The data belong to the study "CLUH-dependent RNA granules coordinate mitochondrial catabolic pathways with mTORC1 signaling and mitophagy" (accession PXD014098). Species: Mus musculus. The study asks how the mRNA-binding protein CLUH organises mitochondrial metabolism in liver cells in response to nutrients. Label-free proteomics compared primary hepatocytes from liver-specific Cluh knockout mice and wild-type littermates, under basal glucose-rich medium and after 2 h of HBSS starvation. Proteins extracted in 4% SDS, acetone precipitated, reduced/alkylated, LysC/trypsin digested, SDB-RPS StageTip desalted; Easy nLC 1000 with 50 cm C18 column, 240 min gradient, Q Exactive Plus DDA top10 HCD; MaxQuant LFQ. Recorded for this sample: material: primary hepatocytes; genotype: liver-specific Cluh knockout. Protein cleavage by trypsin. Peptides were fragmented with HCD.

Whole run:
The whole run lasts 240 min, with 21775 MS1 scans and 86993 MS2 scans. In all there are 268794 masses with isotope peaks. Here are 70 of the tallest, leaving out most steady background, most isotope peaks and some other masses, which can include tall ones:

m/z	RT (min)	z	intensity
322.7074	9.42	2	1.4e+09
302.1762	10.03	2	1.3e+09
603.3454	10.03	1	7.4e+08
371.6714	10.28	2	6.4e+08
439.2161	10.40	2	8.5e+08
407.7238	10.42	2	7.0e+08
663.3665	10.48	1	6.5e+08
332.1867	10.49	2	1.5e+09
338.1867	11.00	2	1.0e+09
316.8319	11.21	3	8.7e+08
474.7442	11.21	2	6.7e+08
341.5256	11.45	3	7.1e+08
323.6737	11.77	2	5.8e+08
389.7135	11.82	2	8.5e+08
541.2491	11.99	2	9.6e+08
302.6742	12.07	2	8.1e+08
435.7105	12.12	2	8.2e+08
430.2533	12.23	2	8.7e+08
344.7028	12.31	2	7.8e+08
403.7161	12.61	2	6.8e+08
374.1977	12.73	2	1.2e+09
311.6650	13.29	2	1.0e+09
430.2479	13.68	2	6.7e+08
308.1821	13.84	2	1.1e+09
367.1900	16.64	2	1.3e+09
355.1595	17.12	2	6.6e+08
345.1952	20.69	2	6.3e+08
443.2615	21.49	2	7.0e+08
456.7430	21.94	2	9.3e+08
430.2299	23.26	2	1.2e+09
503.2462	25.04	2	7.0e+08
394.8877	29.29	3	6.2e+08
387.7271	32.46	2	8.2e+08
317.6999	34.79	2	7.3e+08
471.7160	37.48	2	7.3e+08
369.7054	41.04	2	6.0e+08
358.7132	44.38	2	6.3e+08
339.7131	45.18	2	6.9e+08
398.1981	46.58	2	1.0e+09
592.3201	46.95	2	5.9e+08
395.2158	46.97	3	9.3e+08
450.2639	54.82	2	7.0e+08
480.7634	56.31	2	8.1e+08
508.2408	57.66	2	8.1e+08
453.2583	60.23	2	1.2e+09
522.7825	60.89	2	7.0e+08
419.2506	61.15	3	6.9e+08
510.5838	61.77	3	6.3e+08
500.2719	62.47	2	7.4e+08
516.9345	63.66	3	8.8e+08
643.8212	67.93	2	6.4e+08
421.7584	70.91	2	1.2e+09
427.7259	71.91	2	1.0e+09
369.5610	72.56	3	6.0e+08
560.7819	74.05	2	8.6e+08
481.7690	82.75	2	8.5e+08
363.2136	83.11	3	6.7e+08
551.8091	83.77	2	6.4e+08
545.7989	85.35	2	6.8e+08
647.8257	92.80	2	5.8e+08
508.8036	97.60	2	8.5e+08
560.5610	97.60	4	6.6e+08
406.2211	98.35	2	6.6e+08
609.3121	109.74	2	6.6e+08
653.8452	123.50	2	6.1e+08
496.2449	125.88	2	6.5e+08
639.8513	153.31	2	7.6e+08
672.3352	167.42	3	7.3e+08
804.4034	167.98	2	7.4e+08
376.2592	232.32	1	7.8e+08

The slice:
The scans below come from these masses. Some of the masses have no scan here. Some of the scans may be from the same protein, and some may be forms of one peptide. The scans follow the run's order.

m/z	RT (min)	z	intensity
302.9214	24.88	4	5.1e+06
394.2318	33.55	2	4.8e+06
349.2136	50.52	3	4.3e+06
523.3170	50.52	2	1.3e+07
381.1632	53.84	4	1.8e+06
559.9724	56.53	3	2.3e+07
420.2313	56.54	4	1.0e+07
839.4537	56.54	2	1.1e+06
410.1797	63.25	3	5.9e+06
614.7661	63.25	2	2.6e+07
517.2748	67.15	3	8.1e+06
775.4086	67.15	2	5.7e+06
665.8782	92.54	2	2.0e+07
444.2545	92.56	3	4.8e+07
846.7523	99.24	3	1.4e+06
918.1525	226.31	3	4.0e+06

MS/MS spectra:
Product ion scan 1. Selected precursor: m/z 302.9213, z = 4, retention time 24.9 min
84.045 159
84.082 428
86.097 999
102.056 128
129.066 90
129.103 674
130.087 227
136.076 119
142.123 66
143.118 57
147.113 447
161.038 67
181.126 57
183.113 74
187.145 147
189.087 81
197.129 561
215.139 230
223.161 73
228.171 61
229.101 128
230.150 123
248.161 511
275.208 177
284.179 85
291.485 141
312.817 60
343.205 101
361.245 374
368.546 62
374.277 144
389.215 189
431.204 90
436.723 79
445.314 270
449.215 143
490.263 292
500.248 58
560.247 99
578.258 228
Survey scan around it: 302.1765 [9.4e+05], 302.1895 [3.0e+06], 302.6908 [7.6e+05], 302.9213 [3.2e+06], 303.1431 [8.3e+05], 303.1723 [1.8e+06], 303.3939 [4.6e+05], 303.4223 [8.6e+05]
Ranking:
1) TVWDYVGKLK (0.60)
Source protein: Death-inducer obliterator 1 (Dido1, Q8C9B9), if the peptide is right
Fragment matches:
84.045 159 none
84.082 428 Imm-K-NH3
86.097 999 Imm-L/I
102.056 128 none
129.066 90 none
129.103 674 y1-H2O
130.087 227 y1-NH3
136.076 119 Imm-Y
142.123 66 none
143.118 57 none
147.113 447 y1
161.038 67 none
181.126 57 none
183.113 74 b2-H2O
187.145 147 none
189.087 81 none
197.129 561 none
215.139 230 none
223.161 73 y4(2+)
228.171 61 none
229.101 128 none
230.150 123 none
248.161 511 none
275.208 177 none
284.179 85 none
291.485 141 none
312.817 60 none
343.205 101 none
361.245 374 none
368.546 62 none
374.277 144 none
389.215 189 none
431.204 90 none
436.723 79 none
445.314 270 y4
449.215 143 none
490.263 292 none
500.248 58 none
560.247 99 none
578.258 228 none

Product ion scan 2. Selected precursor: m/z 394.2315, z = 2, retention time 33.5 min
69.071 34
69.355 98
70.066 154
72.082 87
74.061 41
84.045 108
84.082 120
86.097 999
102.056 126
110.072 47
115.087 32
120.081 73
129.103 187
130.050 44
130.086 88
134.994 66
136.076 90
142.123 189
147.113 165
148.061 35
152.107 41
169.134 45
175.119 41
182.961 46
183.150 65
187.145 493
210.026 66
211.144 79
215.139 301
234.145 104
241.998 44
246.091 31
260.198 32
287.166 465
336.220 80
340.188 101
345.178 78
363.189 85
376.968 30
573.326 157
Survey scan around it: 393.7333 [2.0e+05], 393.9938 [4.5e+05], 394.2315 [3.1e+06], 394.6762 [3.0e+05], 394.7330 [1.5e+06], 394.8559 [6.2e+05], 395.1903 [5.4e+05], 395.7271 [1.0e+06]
Ranking:
1) TIPEISK (0.40)
2) TLPELSK (0.40)
Source protein: Protein cramped-like (Cramp1, Q6PG95) (or a close relative), if the peptide is right
Fragment matches for the first candidate:
69.071 34 none
69.355 98 none
70.066 154 Imm-P
72.082 87 none
74.061 41 a1
84.045 108 Imm-E-H2O
84.082 120 Imm-K-NH3
86.097 999 Imm-L/I
102.056 126 Imm-E
110.072 47 none
115.087 32 none
120.081 73 none
129.103 187 y1-H2O
130.050 44 none
130.086 88 y1-NH3
134.994 66 none
136.076 90 none
142.123 189 none
147.113 165 y1
148.061 35 none
152.107 41 none
169.134 45 none
175.119 41 none
182.961 46 none
183.150 65 int IP-CO
187.145 493 a2
210.026 66 none
211.144 79 int IP
215.139 301 b2
234.145 104 y2
241.998 44 none
246.091 31 none
260.198 32 none
287.166 465 y5(2+)
336.220 80 none
340.188 101 int IPE
345.178 78 none
363.189 85 none
376.968 30 none
573.326 157 y5

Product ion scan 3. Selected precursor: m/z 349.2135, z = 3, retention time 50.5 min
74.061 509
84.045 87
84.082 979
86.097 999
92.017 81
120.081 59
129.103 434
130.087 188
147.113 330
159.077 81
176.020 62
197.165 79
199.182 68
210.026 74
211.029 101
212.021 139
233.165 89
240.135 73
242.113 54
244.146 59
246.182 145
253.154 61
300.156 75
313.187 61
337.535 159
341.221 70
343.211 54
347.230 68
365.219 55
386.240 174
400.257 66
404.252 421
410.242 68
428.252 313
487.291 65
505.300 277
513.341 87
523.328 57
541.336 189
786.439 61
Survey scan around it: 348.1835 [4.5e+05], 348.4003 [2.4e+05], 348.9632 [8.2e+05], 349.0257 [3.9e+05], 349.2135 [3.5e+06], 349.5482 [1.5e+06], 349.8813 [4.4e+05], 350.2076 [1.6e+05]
Ranking:
1) KLGELTGTVK (0.99)
Source protein: Mitochondrial import inner membrane translocase subunit TIM44 (Timm44, O35857)
Fragment matches:
74.061 509 y1(2+)
84.045 87 Imm-E-H2O
84.082 979 Imm-K-NH3
86.097 999 Imm-L/I
92.017 81 none
120.081 59 none
129.103 434 y1-H2O
130.087 188 y1-NH3
147.113 330 y1
159.077 81 int TG
176.020 62 none
197.165 79 none
199.182 68 none
210.026 74 none
211.029 101 none
212.021 139 none
233.165 89 none
240.135 73 none
242.113 54 none
244.146 59 y5-H2O(2+)
246.182 145 y2
253.154 61 y5(2+)
300.156 75 int LGE
313.187 61 none
337.535 159 none
341.221 70 none
343.211 54 p-H2O(3+)
347.230 68 y3
365.219 55 none
386.240 174 y4-H2O
400.257 66 a4
404.252 421 y4
410.242 68 b4-H2O
428.252 313 b4
487.291 65 y5-H2O
505.300 277 y5
513.341 87 a5
523.328 57 b5-H2O
541.336 189 b5
786.439 61 y8-H2O

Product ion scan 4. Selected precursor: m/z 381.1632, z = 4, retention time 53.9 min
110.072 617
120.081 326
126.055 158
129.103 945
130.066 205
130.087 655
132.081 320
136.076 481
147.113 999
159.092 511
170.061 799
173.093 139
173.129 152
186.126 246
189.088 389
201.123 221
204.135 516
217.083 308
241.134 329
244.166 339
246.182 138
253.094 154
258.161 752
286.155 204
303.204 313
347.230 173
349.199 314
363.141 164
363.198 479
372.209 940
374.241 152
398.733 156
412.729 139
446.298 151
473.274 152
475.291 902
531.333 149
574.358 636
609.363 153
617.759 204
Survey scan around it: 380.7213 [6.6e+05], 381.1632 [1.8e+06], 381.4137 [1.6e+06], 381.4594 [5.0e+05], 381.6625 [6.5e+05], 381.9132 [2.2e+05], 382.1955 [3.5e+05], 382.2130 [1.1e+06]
Ranking: no reliable match

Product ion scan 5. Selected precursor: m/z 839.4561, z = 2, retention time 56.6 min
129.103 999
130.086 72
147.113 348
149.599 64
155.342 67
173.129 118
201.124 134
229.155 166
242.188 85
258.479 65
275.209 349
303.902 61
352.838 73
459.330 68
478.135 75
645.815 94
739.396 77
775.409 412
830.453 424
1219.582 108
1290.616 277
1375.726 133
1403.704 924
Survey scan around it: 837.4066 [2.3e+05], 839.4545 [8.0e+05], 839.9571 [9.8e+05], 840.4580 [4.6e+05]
Ranking:
1) SIESETVRTSEAIKK (0.90)
Source protein: Mitochondrial import inner membrane translocase subunit TIM44 (Timm44, O35857)
Fragment matches:
129.103 999 y1-H2O
130.086 72 y1-NH3
147.113 348 y1
149.599 64 none
155.342 67 none
173.129 118 a2
201.124 134 b2
229.155 166 none
242.188 85 int IK
258.479 65 none
275.209 349 y2
303.902 61 none
352.838 73 none
459.330 68 y4
478.135 75 none
645.815 94 b12(2+)
739.396 77 y13(2+)
775.409 412 none
830.453 424 p-H2O(2+)
1219.582 108 b11
1290.616 277 b12
1375.726 133 none
1403.704 924 b13

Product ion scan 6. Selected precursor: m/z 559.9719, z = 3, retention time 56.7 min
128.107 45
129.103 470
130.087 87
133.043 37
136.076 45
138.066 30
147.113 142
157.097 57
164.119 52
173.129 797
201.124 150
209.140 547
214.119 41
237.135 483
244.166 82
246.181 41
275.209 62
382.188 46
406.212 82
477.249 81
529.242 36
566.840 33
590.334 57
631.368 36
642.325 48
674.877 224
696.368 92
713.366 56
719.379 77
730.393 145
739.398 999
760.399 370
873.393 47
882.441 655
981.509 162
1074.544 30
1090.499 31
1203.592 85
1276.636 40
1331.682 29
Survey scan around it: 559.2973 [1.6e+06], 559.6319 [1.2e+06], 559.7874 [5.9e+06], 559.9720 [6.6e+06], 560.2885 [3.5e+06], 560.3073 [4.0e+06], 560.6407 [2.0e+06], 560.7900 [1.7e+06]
The same neutral mass as scan 5, in a different charge state and at about the same time. The peaks in common include that scan's b2, y1, y2 and y13(2+).
Ranking:
1) SIESETVRTSEAIKK (0.90)
Source protein: Mitochondrial import inner membrane translocase subunit TIM44 (Timm44, O35857)
Fragment matches:
128.107 45 none
129.103 470 y1-H2O
130.087 87 y1-NH3
133.043 37 none
136.076 45 none
138.066 30 none
147.113 142 y1
157.097 57 none
164.119 52 none
173.129 797 a2
201.124 150 b2
209.140 547 none
214.119 41 none
237.135 483 none
244.166 82 none
246.181 41 none
275.209 62 y2
382.188 46 none
406.212 82 none
477.249 81 none
529.242 36 none
566.840 33 y10(2+)
590.334 57 none
631.368 36 none
642.325 48 none
674.877 224 y12(2+)
696.368 92 none
713.366 56 none
719.379 77 none
730.393 145 y13-H2O(2+)
739.398 999 y13(2+)
760.399 370 none
873.393 47 none
882.441 655 none
981.509 162 none
1074.544 30 none
1090.499 31 none
1203.592 85 none
1276.636 40 none
1331.682 29 none

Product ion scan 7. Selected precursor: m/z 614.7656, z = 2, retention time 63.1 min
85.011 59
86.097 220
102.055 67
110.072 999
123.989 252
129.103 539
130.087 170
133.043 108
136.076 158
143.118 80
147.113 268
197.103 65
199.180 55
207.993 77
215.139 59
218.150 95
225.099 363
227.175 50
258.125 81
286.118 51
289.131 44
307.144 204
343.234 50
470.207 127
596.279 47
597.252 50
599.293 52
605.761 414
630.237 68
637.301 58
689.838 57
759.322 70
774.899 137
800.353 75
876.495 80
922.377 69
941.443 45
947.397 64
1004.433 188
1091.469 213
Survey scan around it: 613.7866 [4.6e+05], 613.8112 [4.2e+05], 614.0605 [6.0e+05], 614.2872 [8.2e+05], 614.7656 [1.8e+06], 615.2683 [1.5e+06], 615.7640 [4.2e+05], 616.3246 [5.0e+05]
Ranking:
1) HSGFGLC(cam)YC(cam)K (0.99)
Source protein: Flavin-containing monooxygenase 1 (Fmo1, P50285)
Fragment matches:
85.011 59 none
86.097 220 Imm-L/I
102.055 67 none
110.072 999 Imm-H
123.989 252 none
129.103 539 y1-H2O
130.087 170 y1-NH3
133.043 108 Imm-C(cam)
136.076 158 Imm-Y
143.118 80 none
147.113 268 y1
197.103 65 a2
199.180 55 none
207.993 77 none
215.139 59 none
218.150 95 none
225.099 363 b2
227.175 50 none
258.125 81 none
286.118 51 none
289.131 44 y2-H2O
307.144 204 y2
343.234 50 none
470.207 127 y3
596.279 47 none
597.252 50 none
599.293 52 b6
605.761 414 p-H2O(2+)
630.237 68 y4
637.301 58 none
689.838 57 none
759.322 70 b7
774.899 137 none
800.353 75 y6
876.495 80 none
922.377 69 b8
941.443 45 none
947.397 64 none
1004.433 188 y8
1091.469 213 y9

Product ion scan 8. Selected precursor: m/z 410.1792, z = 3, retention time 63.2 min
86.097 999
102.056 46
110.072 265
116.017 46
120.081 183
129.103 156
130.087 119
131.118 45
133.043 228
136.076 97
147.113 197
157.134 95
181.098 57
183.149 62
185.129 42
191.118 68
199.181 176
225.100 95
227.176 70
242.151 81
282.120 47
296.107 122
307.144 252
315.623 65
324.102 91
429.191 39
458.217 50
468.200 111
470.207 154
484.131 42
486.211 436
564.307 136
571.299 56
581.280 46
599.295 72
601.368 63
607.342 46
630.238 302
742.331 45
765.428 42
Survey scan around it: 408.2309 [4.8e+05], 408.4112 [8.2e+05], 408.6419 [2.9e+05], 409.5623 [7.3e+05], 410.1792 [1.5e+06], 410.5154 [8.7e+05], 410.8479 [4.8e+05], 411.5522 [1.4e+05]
The same neutral mass as scan 7, at another charge and at about the same time. Shared peaks include scan 7's b2, b6, y1, y2, y3 and y4.
Ranking:
1) HSGFGLC(cam)YC(cam)K (0.99)
Source protein: Flavin-containing monooxygenase 1 (Fmo1, P50285)
Fragment matches:
86.097 999 Imm-L/I
102.056 46 none
110.072 265 Imm-H
116.017 46 none
120.081 183 Imm-F
129.103 156 y1-H2O
130.087 119 y1-NH3
131.118 45 none
133.043 228 Imm-C(cam)
136.076 97 Imm-Y
147.113 197 y1
157.134 95 none
181.098 57 none
183.149 62 none
185.129 42 none
191.118 68 none
199.181 176 none
225.100 95 b2
227.176 70 none
242.151 81 none
282.120 47 b3
296.107 122 int C(cam)Y-CO
307.144 252 y2
315.623 65 y4(2+)
324.102 91 int C(cam)Y
429.191 39 b4
458.217 50 a5
468.200 111 b5-H2O
470.207 154 y3
484.131 42 int C(cam)YC(cam)
486.211 436 b5
564.307 136 none
571.299 56 a6
581.280 46 b6-H2O
599.295 72 b6
601.368 63 none
607.342 46 none
630.238 302 y4
742.331 45 none
765.428 42 none

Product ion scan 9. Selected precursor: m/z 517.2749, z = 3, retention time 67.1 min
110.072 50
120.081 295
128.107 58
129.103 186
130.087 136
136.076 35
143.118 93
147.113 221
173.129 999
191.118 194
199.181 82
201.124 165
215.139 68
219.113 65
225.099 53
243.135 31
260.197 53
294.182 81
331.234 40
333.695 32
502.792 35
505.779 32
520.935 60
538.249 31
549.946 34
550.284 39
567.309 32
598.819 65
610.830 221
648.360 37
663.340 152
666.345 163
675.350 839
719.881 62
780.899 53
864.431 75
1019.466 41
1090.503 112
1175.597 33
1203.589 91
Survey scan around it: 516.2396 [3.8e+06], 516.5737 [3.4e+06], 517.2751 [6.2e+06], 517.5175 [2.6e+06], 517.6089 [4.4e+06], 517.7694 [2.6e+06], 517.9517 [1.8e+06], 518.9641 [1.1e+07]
Compared with scan 6, the neutral mass is about 128.09 Da lighter. Recurring here: that scan's b2 and y1. Shifted by that mass, divided by the ion's charge: that scan's y10(2+) to 502.792 (y9(2+) here), y12(2+) to 610.830 (y11(2+) here), y13(2+) to 675.350 (y12(2+) here).
Ranking:
1) SIESETVRTSEAIK (0.99)
Source protein: Mitochondrial import inner membrane translocase subunit TIM44 (Timm44, O35857)
Fragment matches:
110.072 50 none
120.081 295 none
128.107 58 none
129.103 186 y1-H2O
130.087 136 y1-NH3
136.076 35 none
143.118 93 none
147.113 221 y1
173.129 999 a2
191.118 194 none
199.181 82 none
201.124 165 b2
215.139 68 int IE-CO
219.113 65 none
225.099 53 none
243.135 31 int IE
260.197 53 y2
294.182 81 none
331.234 40 y3
333.695 32 none
502.792 35 y9(2+)
505.779 32 none
520.935 60 none
538.249 31 none
549.946 34 none
550.284 39 none
567.309 32 y10(2+)
598.819 65 none
610.830 221 y11(2+)
648.360 37 y6
663.340 152 none
666.345 163 y12-H2O(2+)
675.350 839 y12(2+)
719.881 62 none
780.899 53 none
864.431 75 none
1019.466 41 none
1090.503 112 none
1175.597 33 none
1203.589 91 none

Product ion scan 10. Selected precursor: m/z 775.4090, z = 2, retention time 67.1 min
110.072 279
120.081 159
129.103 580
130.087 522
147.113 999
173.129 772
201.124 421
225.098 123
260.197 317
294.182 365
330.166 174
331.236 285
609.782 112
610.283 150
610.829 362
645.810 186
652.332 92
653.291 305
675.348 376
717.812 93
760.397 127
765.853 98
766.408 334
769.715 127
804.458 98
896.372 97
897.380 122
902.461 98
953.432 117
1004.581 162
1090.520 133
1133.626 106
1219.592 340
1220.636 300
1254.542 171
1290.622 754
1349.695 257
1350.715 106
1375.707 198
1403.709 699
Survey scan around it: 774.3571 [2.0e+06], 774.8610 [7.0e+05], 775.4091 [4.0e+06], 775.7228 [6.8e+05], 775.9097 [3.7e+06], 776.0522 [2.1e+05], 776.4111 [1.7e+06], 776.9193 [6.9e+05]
The same neutral mass as scan 9, at another charge and at about the same time. Shared peaks include scan 9's b2, y1, y2, y3, y11(2+) and y12(2+).
Ranking:
1) SIESETVRTSEAIK (0.99)
Source protein: Mitochondrial import inner membrane translocase subunit TIM44 (Timm44, O35857)
Fragment matches:
110.072 279 none
120.081 159 none
129.103 580 y1-H2O
130.087 522 y1-NH3
147.113 999 y1
173.129 772 a2
201.124 421 b2
225.098 123 none
260.197 317 y2
294.182 365 none
330.166 174 b3
331.236 285 y3
609.782 112 none
610.283 150 none
610.829 362 y11(2+)
645.810 186 b12(2+)
652.332 92 none
653.291 305 none
675.348 376 y12(2+)
717.812 93 none
760.397 127 none
765.853 98 none
766.408 334 p-H2O(2+)
769.715 127 none
804.458 98 y7
896.372 97 none
897.380 122 none
902.461 98 b8
953.432 117 none
1004.581 162 y9
1090.520 133 none
1133.626 106 y10
1219.592 340 b11
1220.636 300 y11
1254.542 171 none
1290.622 754 b12
1349.695 257 y12
1350.715 106 none
1375.707 198 a13
1403.709 699 b13

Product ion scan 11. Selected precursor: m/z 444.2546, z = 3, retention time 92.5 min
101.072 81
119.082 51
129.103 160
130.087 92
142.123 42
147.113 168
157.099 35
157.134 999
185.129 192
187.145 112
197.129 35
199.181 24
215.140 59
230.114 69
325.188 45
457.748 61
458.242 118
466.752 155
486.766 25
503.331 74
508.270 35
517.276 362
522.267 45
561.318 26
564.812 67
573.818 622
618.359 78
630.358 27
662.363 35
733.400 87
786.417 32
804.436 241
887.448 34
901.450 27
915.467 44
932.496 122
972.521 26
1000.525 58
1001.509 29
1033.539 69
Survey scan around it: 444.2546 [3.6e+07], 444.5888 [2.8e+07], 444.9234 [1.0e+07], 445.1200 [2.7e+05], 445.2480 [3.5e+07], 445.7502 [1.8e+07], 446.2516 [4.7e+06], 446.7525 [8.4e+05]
Ranking:
1) AILTQWDRTVK (0.99)
Source protein: Flavin-containing monooxygenase 1 (Fmo1, P50285)
Fragment matches:
101.072 81 Imm-Q
119.082 51 none
129.103 160 y1-H2O
130.087 92 y1-NH3
142.123 42 none
147.113 168 y1
157.099 35 none
157.134 999 a2
185.129 192 b2
187.145 112 int LT-CO
197.129 35 int LT-H2O
199.181 24 none
215.140 59 int LT
230.114 69 int TQ
325.188 45 none
457.748 61 y7-H2O(2+)
458.242 118 y7-NH3(2+)
466.752 155 y7(2+)
486.766 25 none
503.331 74 y4
508.270 35 y8-H2O(2+)
517.276 362 y8(2+)
522.267 45 none
561.318 26 none
564.812 67 y9-H2O(2+)
573.818 622 y9(2+)
618.359 78 y5
630.358 27 y10(2+)
662.363 35 none
733.400 87 none
786.417 32 none
804.436 241 y6
887.448 34 none
901.450 27 none
915.467 44 y7-NH3
932.496 122 y7
972.521 26 none
1000.525 58 none
1001.509 29 none
1033.539 69 y8

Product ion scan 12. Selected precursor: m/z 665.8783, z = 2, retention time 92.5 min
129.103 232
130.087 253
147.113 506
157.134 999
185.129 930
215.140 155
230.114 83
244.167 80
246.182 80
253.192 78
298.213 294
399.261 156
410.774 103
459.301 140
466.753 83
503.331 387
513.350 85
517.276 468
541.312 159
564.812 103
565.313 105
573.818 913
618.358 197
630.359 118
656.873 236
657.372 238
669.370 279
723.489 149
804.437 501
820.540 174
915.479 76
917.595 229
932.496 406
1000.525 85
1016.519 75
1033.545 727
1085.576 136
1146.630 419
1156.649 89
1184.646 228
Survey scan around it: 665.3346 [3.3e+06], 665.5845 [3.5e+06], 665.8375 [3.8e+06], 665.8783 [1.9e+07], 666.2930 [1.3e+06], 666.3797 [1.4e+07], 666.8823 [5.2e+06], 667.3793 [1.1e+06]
The same neutral mass as scan 11, at another charge and at about the same time. Recurring here: that scan's y5, y6, y7, y7(2+), y8, y8(2+), y9(2+) and y10(2+).
Ranking:
1) AILTQWDRTVK (0.99)
Source protein: Flavin-containing monooxygenase 1 (Fmo1, P50285)
Fragment matches:
129.103 232 y1-H2O
130.087 253 y1-NH3
147.113 506 y1
157.134 999 a2
185.129 930 b2
215.140 155 int LT
230.114 83 int TQ
244.167 80 none
246.182 80 y2
253.192 78 none
298.213 294 b3
399.261 156 b4
410.774 103 none
459.301 140 none
466.753 83 y7(2+)
503.331 387 y4
513.350 85 none
517.276 468 y8(2+)
541.312 159 none
564.812 103 y9-H2O(2+)
565.313 105 y9-H2O(2+) 13C
573.818 913 y9(2+)
618.358 197 y5
630.359 118 y10(2+)
656.873 236 p-H2O(2+)
657.372 238 p-NH3(2+)
669.370 279 none
723.489 149 none
804.437 501 y6
820.540 174 none
915.479 76 y7-NH3
917.595 229 none
932.496 406 y7
1000.525 85 none
1016.519 75 y8-NH3
1033.545 727 y8
1085.576 136 b9
1146.630 419 y9
1156.649 89 a10
1184.646 228 b10
Likely also present: IVRGDQPGASGDNDDDEPPPLPRLK [z=4] - y4 513.350, b5 541.312, b6 669.370, y6 723.489, y7 820.540, y8 917.595

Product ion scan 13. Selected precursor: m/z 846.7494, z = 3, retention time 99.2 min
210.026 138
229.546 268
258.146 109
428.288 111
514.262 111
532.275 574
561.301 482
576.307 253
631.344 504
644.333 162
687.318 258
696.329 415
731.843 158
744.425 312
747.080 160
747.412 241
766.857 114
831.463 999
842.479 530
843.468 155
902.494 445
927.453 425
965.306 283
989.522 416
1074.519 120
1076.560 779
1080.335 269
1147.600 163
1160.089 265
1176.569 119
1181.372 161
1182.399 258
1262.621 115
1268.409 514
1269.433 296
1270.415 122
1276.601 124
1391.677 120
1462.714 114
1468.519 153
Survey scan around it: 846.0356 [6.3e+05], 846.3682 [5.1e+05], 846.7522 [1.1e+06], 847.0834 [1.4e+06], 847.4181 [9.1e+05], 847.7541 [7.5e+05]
Ranking:
1) VSATERPADFTTDASSASLVEQQK (0.99)
Source protein: Death-inducer obliterator 1 (Dido1, Q8C9B9)
Fragment matches:
210.026 138 none
229.546 268 none
258.146 109 b3
428.288 111 none
514.262 111 y4-H2O
532.275 574 y4
561.301 482 none
576.307 253 none
631.344 504 y5
644.333 162 b6
687.318 258 b13-H2O(2+)
696.329 415 b13(2+)
731.843 158 b14(2+)
744.425 312 y6
747.080 160 none
747.412 241 none
766.857 114 b15-NH3(2+)
831.463 999 y7
842.479 530 none
843.468 155 none
902.494 445 y8
927.453 425 b9
965.306 283 none
989.522 416 y9
1074.519 120 b10
1076.560 779 y10
1080.335 269 none
1147.600 163 y11
1160.089 265 none
1176.569 119 y22(2+)
1181.372 161 none
1182.399 258 none
1262.621 115 y12
1268.409 514 none
1269.433 296 none
1270.415 122 none
1276.601 124 b12
1391.677 120 none
1462.714 114 none
1468.519 153 none

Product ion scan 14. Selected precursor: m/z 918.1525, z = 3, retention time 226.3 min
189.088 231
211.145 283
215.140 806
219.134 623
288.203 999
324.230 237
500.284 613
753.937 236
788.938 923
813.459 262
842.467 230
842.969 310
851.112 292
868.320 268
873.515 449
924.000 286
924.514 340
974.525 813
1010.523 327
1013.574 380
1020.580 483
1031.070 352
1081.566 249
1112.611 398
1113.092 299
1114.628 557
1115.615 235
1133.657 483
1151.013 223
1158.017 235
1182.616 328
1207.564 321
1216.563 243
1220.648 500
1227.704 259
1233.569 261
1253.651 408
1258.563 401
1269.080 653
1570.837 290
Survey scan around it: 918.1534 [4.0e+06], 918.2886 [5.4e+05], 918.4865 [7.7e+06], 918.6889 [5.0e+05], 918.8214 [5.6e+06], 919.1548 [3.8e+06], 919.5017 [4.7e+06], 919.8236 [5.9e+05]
Ranking:
1) ALQTDYITYIDDLLTSINAKPDLR (0.99)
Source protein: Flavin-containing monooxygenase 1 (Fmo1, P50285)
Fragment matches:
189.088 231 none
211.145 283 none
215.140 806 none
219.134 623 none
288.203 999 y2
324.230 237 none
500.284 613 y4
753.937 236 none
788.938 923 none
813.459 262 y7
842.467 230 y15(2+)
842.969 310 y15(2+) 13C
851.112 292 none
868.320 268 none
873.515 449 none
924.000 286 y16(2+)
924.514 340 none
974.525 813 y17(2+)
1010.523 327 none
1013.574 380 y9
1020.580 483 none
1031.070 352 y18(2+)
1081.566 249 none
1112.611 398 y19(2+)
1113.092 299 none
1114.628 557 y10
1115.615 235 none
1133.657 483 none
1151.013 223 none
1158.017 235 none
1182.616 328 b10
1207.564 321 none
1216.563 243 none
1220.648 500 y21(2+)
1227.704 259 y11
1233.569 261 none
1253.651 408 none
1258.563 401 none
1269.080 653 none
1570.837 290 y14

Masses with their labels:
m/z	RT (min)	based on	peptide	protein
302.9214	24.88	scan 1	TVWDYVGKLK (uncertain)	Dido1, if the peptide is right
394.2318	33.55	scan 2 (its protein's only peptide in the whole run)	TIPEISK (only a guess)	Cramp1 (or a close relative), if the peptide is right (rests on one peptide)
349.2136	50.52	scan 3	KLGELTGTVK	Timm44
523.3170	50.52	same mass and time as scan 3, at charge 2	KLGELTGTVK	Timm44
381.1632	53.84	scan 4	not assigned	-
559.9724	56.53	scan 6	SIESETVRTSEAIKK	Timm44
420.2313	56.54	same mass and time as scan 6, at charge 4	SIESETVRTSEAIKK	Timm44
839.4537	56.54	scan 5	SIESETVRTSEAIKK	Timm44
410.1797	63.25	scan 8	HSGFGLC(cam)YC(cam)K	Fmo1
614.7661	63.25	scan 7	HSGFGLC(cam)YC(cam)K	Fmo1
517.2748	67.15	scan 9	SIESETVRTSEAIK	Timm44
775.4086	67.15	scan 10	SIESETVRTSEAIK	Timm44
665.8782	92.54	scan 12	AILTQWDRTVK	Fmo1
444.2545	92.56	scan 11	AILTQWDRTVK	Fmo1
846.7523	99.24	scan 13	VSATERPADFTTDASSASLVEQQK	Dido1
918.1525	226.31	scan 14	ALQTDYITYIDDLLTSINAKPDLR	Fmo1

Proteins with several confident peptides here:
- Scans 3, 5, 6, 9 and 10: 3 peptides of Mitochondrial import inner membrane translocase subunit TIM44 (Timm44, O35857). These scans cover residues 106-130 of its 452 residues.
- Scans 7, 8, 11, 12 and 14: 3 peptides of Flavin-containing monooxygenase 1 (Fmo1, P50285). These scans cover residues 417-450 and 487-497 of its 532 residues.